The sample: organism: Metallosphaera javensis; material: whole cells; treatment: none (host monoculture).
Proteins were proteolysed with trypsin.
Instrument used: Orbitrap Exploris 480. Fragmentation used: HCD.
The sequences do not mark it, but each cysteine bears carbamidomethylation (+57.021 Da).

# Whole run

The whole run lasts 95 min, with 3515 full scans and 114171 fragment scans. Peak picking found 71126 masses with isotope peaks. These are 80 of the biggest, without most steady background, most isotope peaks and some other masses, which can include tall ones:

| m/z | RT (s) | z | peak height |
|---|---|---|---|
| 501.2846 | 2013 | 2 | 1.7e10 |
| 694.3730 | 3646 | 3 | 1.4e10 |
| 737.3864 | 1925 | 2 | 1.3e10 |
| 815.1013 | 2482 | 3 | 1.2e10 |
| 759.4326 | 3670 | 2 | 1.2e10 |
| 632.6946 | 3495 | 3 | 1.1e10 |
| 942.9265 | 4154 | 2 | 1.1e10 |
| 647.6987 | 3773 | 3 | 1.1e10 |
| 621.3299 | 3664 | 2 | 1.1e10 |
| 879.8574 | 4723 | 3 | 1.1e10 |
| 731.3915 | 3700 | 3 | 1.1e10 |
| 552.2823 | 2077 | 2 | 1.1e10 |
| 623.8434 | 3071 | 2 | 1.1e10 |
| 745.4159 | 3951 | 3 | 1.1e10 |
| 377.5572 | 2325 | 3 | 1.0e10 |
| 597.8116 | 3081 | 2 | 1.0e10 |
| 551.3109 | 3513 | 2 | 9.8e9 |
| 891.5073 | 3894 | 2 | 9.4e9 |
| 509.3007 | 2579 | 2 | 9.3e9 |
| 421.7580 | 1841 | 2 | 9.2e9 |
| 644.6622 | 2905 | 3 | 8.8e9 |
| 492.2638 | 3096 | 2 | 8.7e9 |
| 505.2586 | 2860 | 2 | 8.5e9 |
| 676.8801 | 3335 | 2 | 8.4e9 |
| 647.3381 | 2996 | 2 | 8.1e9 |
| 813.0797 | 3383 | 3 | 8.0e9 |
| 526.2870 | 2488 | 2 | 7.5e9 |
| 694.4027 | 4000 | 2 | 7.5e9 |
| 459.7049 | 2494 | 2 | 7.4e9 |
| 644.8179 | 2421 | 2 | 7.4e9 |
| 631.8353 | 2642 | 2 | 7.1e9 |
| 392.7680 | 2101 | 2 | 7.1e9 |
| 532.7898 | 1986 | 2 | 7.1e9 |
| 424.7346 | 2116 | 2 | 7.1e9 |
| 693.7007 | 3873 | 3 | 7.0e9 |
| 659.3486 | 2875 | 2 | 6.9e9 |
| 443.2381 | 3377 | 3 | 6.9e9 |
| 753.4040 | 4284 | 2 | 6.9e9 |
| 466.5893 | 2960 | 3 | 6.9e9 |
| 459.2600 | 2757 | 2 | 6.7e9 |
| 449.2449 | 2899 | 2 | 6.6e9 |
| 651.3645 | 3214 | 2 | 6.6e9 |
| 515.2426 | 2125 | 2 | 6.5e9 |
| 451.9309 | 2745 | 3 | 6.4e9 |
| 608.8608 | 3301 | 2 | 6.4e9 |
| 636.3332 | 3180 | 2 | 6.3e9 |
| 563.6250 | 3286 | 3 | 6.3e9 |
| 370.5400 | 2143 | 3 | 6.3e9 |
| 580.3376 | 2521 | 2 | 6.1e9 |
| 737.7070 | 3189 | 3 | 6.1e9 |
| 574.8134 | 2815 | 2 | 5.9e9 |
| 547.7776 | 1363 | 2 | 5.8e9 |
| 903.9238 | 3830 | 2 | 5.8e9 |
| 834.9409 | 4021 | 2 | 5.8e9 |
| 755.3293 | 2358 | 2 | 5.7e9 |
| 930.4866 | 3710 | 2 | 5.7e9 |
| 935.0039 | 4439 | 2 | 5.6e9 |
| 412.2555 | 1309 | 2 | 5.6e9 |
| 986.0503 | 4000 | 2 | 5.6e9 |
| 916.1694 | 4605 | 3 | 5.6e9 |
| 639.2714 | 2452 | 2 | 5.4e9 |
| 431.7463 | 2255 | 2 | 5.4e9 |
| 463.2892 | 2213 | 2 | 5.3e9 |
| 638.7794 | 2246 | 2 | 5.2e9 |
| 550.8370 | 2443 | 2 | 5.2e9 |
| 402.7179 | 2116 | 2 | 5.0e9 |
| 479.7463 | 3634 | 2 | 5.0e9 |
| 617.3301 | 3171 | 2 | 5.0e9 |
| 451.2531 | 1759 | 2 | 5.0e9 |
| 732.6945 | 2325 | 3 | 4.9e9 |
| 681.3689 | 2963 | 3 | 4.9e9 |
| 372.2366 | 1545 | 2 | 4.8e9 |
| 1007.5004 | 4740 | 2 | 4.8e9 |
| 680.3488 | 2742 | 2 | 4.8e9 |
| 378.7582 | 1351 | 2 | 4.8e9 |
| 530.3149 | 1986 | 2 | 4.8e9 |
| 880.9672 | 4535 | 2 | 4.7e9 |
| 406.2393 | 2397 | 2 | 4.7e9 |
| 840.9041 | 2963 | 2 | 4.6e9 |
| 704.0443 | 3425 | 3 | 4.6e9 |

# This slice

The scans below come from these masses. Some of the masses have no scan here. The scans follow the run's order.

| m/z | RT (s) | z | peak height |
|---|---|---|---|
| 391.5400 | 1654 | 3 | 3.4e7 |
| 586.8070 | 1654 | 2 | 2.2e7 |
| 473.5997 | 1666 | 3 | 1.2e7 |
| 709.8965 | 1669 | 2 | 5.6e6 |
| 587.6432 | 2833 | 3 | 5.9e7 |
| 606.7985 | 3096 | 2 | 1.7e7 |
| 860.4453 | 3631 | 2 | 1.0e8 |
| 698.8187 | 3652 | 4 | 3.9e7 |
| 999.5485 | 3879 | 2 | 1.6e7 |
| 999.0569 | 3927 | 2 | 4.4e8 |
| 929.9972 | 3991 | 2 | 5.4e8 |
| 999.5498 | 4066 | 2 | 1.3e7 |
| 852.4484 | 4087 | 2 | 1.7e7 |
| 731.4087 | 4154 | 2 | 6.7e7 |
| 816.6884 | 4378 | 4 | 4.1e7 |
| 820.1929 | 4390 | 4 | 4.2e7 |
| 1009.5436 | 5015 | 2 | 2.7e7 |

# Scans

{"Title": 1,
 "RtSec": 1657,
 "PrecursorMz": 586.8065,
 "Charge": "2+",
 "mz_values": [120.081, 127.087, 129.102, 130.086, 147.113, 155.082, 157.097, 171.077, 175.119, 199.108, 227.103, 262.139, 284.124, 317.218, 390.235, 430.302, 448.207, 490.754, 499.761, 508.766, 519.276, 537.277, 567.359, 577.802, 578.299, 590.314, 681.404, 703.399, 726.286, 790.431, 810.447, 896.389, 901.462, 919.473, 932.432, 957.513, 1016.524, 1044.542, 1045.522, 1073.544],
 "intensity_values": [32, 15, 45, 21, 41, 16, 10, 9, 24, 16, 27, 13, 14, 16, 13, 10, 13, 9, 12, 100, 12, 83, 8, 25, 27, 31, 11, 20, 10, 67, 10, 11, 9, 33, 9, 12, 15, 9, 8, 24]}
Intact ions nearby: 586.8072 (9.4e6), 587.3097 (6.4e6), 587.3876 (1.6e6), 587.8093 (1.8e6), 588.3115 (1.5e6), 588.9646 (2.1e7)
Peak identities:
127.087: int GP-CO
129.102: a2+
130.086: y1-NH3+
147.113: y1+
155.082: int GP
157.097: b2+
199.108: int PE-CO
227.103: int PE
262.139: y2+
284.124: int GPE
390.235: y3+
499.761: y9-H2O++
508.766: y9++
519.276: y4+
537.277: y10++
577.802: prec-H2O++
578.299: prec-NH3++
590.314: y5+
703.399: y6+
790.431: y7+
901.462: y8-H2O+
919.473: y8+
1016.524: y9+
1073.544: y10+
Candidate: VGPESLAEKDK
Probability: 0.90
Could also be: none

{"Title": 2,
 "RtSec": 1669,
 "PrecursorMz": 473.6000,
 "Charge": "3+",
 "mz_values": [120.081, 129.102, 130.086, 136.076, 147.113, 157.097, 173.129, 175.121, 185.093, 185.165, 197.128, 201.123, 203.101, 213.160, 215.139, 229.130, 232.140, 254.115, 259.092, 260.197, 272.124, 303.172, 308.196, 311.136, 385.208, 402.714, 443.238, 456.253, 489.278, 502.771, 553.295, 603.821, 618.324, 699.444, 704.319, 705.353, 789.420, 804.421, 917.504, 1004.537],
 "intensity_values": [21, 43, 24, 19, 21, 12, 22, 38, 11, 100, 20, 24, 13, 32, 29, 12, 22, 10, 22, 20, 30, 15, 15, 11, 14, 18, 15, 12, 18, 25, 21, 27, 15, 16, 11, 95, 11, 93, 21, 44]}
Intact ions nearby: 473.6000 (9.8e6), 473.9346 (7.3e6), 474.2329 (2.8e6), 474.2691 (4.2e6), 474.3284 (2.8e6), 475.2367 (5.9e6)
Peak identities:
173.129: int SI-CO
175.121: y1+
185.093: int TT-H2O
185.165: a2+
197.128: int LT-H2O
201.123: int SI
203.101: int TT
213.160: b2+
215.139: int LT
232.140: y2+
402.714: y7++
489.278: y4+
502.771: y9++
553.295: y10++
603.821: y11++
618.324: y5+
705.353: y6+
804.421: y7+
917.504: y8+
1004.537: y9+
Candidate: VLTTSIVSEKEGR
Probability: 0.99
Could also be: none

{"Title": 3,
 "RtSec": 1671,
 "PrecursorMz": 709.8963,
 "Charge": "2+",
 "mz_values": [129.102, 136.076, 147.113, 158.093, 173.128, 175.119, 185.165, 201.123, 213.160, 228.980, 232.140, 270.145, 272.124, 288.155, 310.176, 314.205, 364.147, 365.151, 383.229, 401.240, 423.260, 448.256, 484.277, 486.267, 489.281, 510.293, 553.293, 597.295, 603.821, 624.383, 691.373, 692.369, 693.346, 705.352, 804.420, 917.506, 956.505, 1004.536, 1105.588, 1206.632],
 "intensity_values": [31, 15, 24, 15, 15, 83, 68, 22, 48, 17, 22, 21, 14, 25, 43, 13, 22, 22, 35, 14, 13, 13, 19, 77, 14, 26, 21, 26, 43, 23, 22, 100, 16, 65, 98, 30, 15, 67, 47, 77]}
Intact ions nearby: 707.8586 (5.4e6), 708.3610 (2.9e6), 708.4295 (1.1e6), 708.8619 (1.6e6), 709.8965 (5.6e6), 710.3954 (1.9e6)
The same neutral mass as scan 2, in a different charge state and at about the same time. The peaks in common include scan 2's y2+, y4+, y6+, y7+, y8+, y9+, y10++ and y11++.
Peak identities:
158.093: y1-NH3+
173.128: int SI-CO
175.119: y1+
185.165: a2+
201.123: int SI
213.160: b2+
232.140: y2+
314.205: b3+
401.240: int TSIV
484.277: b5-H2O+
489.281: y4+
553.293: y10++
603.821: y11++
705.352: y6+
804.420: y7+
917.506: y8+
1004.536: y9+
1105.588: y10+
1206.632: y11+
Candidate: VLTTSIVSEKEGR
Probability: 0.99
Could also be: none

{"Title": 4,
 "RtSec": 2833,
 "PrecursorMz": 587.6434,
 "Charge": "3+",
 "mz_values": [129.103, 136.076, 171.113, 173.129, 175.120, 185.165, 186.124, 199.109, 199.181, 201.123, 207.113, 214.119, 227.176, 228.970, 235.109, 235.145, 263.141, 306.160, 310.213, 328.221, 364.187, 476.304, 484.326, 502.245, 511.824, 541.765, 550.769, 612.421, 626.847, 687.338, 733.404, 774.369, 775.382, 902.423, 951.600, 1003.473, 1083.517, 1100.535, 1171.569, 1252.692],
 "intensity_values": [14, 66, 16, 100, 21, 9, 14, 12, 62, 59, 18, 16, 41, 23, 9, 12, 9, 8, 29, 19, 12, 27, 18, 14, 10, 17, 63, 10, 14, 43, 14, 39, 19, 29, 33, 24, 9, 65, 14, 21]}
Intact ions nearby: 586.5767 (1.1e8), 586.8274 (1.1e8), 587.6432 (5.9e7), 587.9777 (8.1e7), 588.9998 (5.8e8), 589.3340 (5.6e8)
Peak identities:
136.076: immonium Y
171.113: int PT-CO
173.129: int TV-CO
175.120: y1+
199.109: int PT
199.181: a2+
201.123: int TV
207.113: int YA-CO
227.176: b2+
235.109: int YA
235.145: int VY-CO
263.141: int VY
306.160: y2+
310.213: b3-H2O+
328.221: b3+
364.187: int TVY
502.245: y8++
541.765: y9-H2O++
550.769: y9++
687.338: y5+
774.369: y6+
902.423: y7+
1003.473: y8+
1083.517: y9-NH3+
1100.535: y9+
1171.569: y10+
Candidate: LLTVYAPTQSPHFMR
Probability: 0.99
Could also be: none

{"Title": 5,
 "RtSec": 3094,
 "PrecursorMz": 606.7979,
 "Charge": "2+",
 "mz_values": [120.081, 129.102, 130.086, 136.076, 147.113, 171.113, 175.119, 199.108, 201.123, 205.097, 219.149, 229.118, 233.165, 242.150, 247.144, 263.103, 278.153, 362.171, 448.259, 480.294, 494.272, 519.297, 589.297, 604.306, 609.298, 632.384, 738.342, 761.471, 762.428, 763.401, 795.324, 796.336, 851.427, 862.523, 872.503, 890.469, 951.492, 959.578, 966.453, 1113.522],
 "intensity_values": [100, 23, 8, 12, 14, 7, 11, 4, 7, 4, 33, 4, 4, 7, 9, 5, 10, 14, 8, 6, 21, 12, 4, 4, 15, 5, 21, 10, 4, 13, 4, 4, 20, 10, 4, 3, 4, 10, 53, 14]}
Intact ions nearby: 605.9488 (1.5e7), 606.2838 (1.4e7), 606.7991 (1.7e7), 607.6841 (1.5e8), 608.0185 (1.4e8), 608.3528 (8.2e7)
Peak identities:
120.081: immonium F
136.076: immonium Y
175.119: y1+
201.123: int DL-CO
219.149: a2+
229.118: int DL
247.144: b2+
263.103: int FD
362.171: b3+
494.272: y4+
609.298: y5+
738.342: y6+
851.427: y7+
966.453: y8+
1113.522: y9+
Candidate: VFDLEDGYVR
Probability: 0.99
Could also be: none

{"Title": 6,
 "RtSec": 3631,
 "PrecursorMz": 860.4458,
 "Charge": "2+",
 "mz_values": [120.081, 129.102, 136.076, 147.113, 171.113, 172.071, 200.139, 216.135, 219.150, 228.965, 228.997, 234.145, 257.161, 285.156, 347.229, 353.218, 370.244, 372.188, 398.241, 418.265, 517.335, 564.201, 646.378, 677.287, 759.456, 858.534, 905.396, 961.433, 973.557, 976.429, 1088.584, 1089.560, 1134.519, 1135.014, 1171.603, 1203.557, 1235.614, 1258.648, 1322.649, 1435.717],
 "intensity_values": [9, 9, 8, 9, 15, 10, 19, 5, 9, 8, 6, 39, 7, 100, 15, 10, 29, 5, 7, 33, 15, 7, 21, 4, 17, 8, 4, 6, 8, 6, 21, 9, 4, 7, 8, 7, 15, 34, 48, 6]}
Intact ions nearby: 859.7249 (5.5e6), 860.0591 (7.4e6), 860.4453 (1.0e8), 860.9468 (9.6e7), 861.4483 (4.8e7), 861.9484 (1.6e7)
Peak identities:
129.102: y1-H2O+
147.113: y1+
171.113: b2+
172.071: int GN
216.135: y2-H2O+
234.145: y2+
257.161: a3+
285.156: b3+
347.229: y3+
370.244: a4+
372.188: int GNIS
398.241: b4+
418.265: y4+
517.335: y5+
646.378: y6+
759.456: y7+
858.534: y8+
961.433: b9+
973.557: y9+
1088.584: y10+
1203.557: b11+
1235.614: y11+
1258.648: y12-CH4SO+
1322.649: y12+
Candidate: IGNISM(ox)DDVIEVAISK
Probability: 0.99
Could also be: none

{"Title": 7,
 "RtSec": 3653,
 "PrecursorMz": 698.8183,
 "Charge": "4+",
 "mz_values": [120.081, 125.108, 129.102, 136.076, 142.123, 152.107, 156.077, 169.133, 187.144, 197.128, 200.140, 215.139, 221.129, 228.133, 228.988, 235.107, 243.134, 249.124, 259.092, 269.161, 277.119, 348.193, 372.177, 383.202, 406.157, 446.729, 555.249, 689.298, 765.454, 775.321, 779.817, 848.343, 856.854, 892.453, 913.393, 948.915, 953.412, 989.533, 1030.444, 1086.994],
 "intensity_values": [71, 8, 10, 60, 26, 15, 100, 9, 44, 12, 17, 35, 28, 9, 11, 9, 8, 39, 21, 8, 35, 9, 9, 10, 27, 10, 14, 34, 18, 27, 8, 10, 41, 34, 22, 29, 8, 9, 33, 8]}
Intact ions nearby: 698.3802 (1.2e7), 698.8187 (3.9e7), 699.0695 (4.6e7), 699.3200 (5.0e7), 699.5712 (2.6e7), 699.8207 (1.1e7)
Peak identities: no assignments
Candidate: not identified

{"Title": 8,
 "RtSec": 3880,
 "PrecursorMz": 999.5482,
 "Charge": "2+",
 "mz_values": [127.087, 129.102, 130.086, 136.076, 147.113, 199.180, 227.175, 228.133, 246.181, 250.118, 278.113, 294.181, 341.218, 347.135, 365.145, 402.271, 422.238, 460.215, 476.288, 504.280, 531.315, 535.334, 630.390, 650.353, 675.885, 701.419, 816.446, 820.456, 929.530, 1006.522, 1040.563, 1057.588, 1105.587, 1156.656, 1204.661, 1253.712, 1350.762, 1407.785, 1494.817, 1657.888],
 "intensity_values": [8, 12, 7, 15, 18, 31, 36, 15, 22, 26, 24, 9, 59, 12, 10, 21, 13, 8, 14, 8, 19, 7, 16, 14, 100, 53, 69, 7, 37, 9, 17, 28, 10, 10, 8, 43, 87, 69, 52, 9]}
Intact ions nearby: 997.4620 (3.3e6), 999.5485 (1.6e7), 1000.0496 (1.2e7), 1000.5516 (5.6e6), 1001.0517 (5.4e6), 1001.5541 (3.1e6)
Peak identities:
129.102: y1-H2O+
130.086: y1-NH3+
136.076: immonium Y
147.113: y1+
199.180: a2+
227.175: b2+
228.133: int LN
246.181: y2+
250.118: int NY-CO
278.113: int NY
294.181: int PPV
341.218: b3+
347.135: int NYS-H2O
365.145: int NYS
402.271: y4+
422.238: int PPVQ
476.288: a4+
504.280: b4+
531.315: y5+
650.353: int PPVQLN(deam)
675.885: y13++
701.419: y7+
816.446: y8+
929.530: y9+
1040.563: y10-NH3+
1057.588: y10+
1156.656: y11+
1253.712: y12+
1350.762: y13+
1407.785: y14+
1494.817: y15+
1657.888: y16+
Candidate: LLNYSGPPVQLN(deam)AVEGVVK
Probability: 0.99
Could also be: none

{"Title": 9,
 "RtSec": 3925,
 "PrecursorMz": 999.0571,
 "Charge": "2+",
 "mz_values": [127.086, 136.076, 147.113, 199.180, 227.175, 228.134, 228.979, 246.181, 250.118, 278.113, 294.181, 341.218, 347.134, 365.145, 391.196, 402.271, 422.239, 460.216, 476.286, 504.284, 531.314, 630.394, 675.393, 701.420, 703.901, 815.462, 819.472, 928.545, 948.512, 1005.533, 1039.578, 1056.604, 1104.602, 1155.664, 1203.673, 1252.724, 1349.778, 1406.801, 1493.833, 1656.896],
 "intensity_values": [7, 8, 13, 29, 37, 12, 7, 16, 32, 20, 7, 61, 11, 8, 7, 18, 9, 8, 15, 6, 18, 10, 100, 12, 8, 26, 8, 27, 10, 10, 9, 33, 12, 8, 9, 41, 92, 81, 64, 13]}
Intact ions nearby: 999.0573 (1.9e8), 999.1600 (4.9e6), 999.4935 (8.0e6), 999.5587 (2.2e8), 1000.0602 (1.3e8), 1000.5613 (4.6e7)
Compared with scan 8, this peptide measures about 0.98 Da lighter. Shared peaks include scan 8's b2+, b3+, b4+, y1+, y2+, y4+, y5+ and y7+. Shifted by that mass: that scan's y8+ to 815.462, y9+ to 928.545, y10+ to 1056.604, y11+ to 1155.664, y12+ to 1252.724.
Peak identities:
136.076: immonium Y
147.113: y1+
199.180: a2+
227.175: b2+
228.134: int LN
246.181: y2+
250.118: int NY-CO
278.113: int NY
294.181: int PPV
341.218: b3+
347.134: int NYS-H2O
365.145: int NYS
391.196: int LNY
402.271: y4+
422.239: int PPVQ
476.286: a4+
504.284: b4+
531.314: y5+
675.393: y13++
701.420: y7+
703.901: y14++
815.462: y8+
928.545: y9+
1039.578: y10-NH3+
1056.604: y10+
1155.664: y11+
1252.724: y12+
1349.778: y13+
1406.801: y14+
1493.833: y15+
1656.896: y16+
Candidate: LLNYSGPPVQLNAVEGVVK
Probability: 0.99
Could also be: none

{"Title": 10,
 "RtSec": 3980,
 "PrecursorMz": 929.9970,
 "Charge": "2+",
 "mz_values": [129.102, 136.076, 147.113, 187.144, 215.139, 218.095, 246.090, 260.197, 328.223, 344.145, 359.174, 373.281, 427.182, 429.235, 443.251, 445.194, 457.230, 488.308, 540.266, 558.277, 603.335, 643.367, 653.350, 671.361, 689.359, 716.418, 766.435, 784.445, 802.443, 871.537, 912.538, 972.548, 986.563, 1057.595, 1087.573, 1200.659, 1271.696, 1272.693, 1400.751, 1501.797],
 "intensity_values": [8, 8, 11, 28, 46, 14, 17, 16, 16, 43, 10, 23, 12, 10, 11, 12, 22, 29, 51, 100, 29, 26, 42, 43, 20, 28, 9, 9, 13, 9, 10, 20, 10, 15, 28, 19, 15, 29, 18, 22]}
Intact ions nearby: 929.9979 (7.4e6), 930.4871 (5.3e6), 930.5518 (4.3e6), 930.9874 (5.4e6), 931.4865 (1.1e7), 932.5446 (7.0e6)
Peak identities:
187.144: a2+
215.139: b2+
689.359: y7+
802.443: y8+
972.548: y10+
1087.573: y11+
1200.659: y12+
1271.696: y13+
Candidate: ITTGSQALDGLLGGGIETR
Probability: 0.90
Could also be: none

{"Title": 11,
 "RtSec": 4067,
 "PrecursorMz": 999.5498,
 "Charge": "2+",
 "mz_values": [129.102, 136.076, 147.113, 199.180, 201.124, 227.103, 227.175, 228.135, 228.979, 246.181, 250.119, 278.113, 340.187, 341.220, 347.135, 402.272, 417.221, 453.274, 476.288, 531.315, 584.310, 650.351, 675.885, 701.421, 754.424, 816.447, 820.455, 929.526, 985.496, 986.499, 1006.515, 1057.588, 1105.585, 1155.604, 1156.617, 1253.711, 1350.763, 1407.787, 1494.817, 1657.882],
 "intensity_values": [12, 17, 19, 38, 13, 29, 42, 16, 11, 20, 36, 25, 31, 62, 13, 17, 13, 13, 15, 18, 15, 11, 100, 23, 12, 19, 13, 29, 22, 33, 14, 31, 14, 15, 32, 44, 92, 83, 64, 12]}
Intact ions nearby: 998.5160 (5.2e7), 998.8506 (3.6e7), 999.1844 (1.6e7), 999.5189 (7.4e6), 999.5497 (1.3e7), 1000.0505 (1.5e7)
The same precursor as scan 8, but 3 min later. The peaks in common include that scan's y9+, y10+, y12+, y13+, y13++, y14+, y15+ and y16+.
Peak identities:
129.102: y1-H2O+
136.076: immonium Y
147.113: y1+
199.180: a2+
227.175: b2+
228.135: int LN
246.181: y2+
250.119: int NY-CO
278.113: int NY
341.220: b3+
402.272: y4+
531.315: y5+
650.351: int PPVQLN(deam)
675.885: y13++
701.421: y7+
816.447: y8+
929.526: y9+
1057.588: y10+
1253.711: y12+
1350.763: y13+
1407.787: y14+
1494.817: y15+
1657.882: y16+
Candidate: LLNYSGPPVQLN(deam)AVEGVVK
Probability: 0.99
Could also be: none

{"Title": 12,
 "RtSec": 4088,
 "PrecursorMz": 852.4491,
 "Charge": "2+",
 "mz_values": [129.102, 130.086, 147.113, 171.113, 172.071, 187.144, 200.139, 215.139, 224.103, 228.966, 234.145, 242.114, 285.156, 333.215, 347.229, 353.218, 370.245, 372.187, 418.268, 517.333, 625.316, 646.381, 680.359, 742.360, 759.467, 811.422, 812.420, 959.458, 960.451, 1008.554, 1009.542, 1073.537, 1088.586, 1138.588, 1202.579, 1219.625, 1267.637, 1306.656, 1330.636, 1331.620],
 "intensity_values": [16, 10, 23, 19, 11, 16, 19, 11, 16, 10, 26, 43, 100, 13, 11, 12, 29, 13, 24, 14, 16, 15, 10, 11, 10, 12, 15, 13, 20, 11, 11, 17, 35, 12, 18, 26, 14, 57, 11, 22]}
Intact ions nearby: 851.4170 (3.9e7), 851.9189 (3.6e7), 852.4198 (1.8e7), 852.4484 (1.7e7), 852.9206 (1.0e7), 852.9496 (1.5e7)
Compared with scan 6, this peptide measures about 15.99 Da lighter. Shared peaks include that scan's y1+, y2+, y3+, y4+, y5+, y6+, y7+ and y10+. Shifted by that mass: scan 6's y11+ to 1219.625, y12+ to 1306.656.
Peak identities:
129.102: y1-H2O+
130.086: y1-NH3+
147.113: y1+
171.113: b2+
172.071: int GN
234.145: y2+
285.156: b3+
347.229: y3+
372.187: int GNIS
418.268: y4+
517.333: y5+
646.381: y6+
759.467: y7+
1088.586: y10+
1219.625: y11+
1306.656: y12+
Candidate: IGNISMDDVIEVAISK
Probability: 0.99
Could also be: none

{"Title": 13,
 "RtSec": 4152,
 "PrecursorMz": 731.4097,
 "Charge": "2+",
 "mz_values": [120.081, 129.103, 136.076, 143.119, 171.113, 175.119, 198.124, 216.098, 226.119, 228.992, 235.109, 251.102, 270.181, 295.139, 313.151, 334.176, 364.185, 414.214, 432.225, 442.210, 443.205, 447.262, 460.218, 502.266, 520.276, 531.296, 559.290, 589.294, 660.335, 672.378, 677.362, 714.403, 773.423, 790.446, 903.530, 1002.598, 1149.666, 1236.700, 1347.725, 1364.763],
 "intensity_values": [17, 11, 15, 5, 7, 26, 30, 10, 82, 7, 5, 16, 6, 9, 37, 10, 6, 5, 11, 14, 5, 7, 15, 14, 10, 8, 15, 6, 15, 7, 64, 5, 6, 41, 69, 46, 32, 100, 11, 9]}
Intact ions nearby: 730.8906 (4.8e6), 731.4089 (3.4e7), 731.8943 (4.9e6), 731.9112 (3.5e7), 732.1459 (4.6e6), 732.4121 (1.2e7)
Peak identities:
120.081: immonium F
136.076: immonium Y
175.119: y1+
198.124: a2+
216.098: int QS
226.119: b2+
235.109: int SF
295.139: b3-H2O+
313.151: b3+
334.176: int SFV
432.225: a4+
442.210: b4-H2O+
447.262: int SFVI
460.218: b4+
531.296: a5+
559.290: b5+
660.335: y5-NH3+
672.378: b6+
677.362: y5+
773.423: y6-NH3+
790.446: y6+
903.530: y7+
1002.598: y8+
1149.666: y9+
1236.700: y10+
1347.725: y11-NH3+
1364.763: y11+
Candidate: PQSFVIIPYLER
Probability: 0.99
Could also be: none

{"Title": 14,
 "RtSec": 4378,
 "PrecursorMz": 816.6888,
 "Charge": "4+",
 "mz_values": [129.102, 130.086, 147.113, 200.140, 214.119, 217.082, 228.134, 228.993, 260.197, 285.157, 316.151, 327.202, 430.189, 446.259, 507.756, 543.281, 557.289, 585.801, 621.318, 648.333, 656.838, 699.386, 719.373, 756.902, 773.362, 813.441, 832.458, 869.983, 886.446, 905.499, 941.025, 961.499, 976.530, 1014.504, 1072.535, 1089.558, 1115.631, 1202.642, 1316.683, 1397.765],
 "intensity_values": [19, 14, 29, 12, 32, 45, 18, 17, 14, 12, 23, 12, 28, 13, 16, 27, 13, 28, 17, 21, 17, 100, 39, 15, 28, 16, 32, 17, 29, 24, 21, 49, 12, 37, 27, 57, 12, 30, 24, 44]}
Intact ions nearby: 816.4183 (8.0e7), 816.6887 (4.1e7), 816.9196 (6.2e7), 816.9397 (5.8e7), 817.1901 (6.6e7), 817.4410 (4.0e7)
Peak identities:
129.102: y1-H2O+
130.086: y1-NH3+
147.113: y1+
200.140: int QV-CO
214.119: int AAA
228.134: int QV
260.197: y2+
285.157: int QVG
327.202: int AAAI
507.756: b10++
557.289: b11++
585.801: b12++
621.318: b13++
656.838: b14++
699.386: y13++
756.902: y14++
773.362: b8+
813.441: y15++
869.983: y16++
886.446: b9+
905.499: y17++
941.025: y18++
1014.504: b10+
1115.631: y10+
1397.765: y13+
Candidate: KGIGEACGLQVGAAAAAILDPGQGKDVLDEVIK
Probability: 0.99
Could also be: none

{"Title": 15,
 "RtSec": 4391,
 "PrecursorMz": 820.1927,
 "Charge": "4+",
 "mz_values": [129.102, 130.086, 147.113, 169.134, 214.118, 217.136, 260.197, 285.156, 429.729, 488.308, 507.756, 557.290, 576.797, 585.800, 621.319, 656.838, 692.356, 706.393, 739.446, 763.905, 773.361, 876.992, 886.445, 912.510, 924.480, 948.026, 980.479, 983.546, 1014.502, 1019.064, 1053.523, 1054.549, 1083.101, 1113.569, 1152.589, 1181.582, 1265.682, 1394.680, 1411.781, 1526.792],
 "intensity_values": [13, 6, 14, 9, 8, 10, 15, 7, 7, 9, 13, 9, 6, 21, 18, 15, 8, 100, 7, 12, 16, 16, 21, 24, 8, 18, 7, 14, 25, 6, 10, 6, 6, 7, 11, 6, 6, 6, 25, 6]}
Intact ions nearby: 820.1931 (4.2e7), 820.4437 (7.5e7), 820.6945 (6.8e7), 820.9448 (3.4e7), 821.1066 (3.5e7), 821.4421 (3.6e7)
Peak identities:
129.102: y1-H2O+
130.086: y1-NH3+
147.113: y1+
214.118: int AAA
260.197: y2+
285.156: int QVG
488.308: y4+
507.756: b10++
557.290: b11++
576.797: b12-H2O++
585.800: b12++
621.319: b13++
656.838: b14++
692.356: b15++
706.393: y13++
763.905: y14++
773.361: b8+
876.992: y16++
886.445: b9+
912.510: y17++
948.026: y18++
983.546: y19++
1014.502: b10+
1019.064: y20++
1083.101: y22++
1113.569: b11+
1152.589: b12-H2O+
1411.781: y13+
1526.792: y14+
Candidate: KGIGEACGLQVGAAAAAILDPGQGK(me)DVLDEVIK
Probability: 0.15
Could also be: KGIGEACGLQVGAAAAAILDPGQGKD(me)VLDEVIK - 0.10; KGIGEACGLQVGAAAAAILDPGQGKDVLD(me)EVIK - 0.10
The doubt is over which residue is modified.

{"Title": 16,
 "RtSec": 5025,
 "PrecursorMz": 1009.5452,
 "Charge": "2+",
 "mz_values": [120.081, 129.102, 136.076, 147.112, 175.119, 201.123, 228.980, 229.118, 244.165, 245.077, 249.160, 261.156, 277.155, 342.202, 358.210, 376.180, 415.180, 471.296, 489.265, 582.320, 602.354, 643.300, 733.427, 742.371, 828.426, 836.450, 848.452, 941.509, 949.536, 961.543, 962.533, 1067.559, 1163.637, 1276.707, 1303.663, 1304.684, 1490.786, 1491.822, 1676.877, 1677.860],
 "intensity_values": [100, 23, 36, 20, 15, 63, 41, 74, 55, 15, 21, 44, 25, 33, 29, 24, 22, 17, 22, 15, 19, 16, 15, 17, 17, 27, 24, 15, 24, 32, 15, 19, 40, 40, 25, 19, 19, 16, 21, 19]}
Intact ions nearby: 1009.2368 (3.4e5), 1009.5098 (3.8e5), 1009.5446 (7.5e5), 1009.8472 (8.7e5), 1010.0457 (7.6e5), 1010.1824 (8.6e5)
Peak identities:
120.081: immonium F
129.102: y1-H2O+
147.112: y1+
201.123: a2+
229.118: b2+
245.077: int ED
261.156: y2+
342.202: b3+
376.180: y3+
415.180: int LGED
489.265: y4+
582.320: y10++
602.354: y5+
643.300: b6+
742.371: b7+
836.450: y7+
949.536: y8+
1163.637: y10+
1276.707: y11+
1490.786: y13+
1676.877: y15+
Candidate: DLLGEDVIDVLSFLLDNK
Probability: 0.90
Could also be: none

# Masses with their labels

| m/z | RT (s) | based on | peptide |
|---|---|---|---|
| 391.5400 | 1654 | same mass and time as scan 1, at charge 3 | VGPESLAEKDK |
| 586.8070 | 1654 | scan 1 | VGPESLAEKDK |
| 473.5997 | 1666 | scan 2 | VLTTSIVSEKEGR |
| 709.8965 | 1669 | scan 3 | VLTTSIVSEKEGR |
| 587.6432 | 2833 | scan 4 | LLTVYAPTQSPHFMR |
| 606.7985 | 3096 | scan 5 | VFDLEDGYVR |
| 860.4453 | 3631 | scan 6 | IGNISM(ox)DDVIEVAISK |
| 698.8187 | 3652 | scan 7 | unknown |
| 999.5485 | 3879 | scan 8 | LLNYSGPPVQLN(deam)AVEGVVK |
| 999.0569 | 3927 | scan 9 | LLNYSGPPVQLNAVEGVVK |
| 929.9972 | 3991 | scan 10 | ITTGSQALDGLLGGGIETR |
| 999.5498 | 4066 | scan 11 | LLNYSGPPVQLN(deam)AVEGVVK |
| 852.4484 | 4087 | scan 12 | IGNISMDDVIEVAISK |
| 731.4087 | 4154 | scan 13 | PQSFVIIPYLER |
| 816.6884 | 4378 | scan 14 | KGIGEACGLQVGAAAAAILDPGQGKDVLDEVIK |
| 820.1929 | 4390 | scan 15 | KGIGEACGLQVGAAAAAILDPGQGK(me)DVLDEVIK (only a guess) |
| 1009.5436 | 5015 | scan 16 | DLLGEDVIDVLSFLLDNK |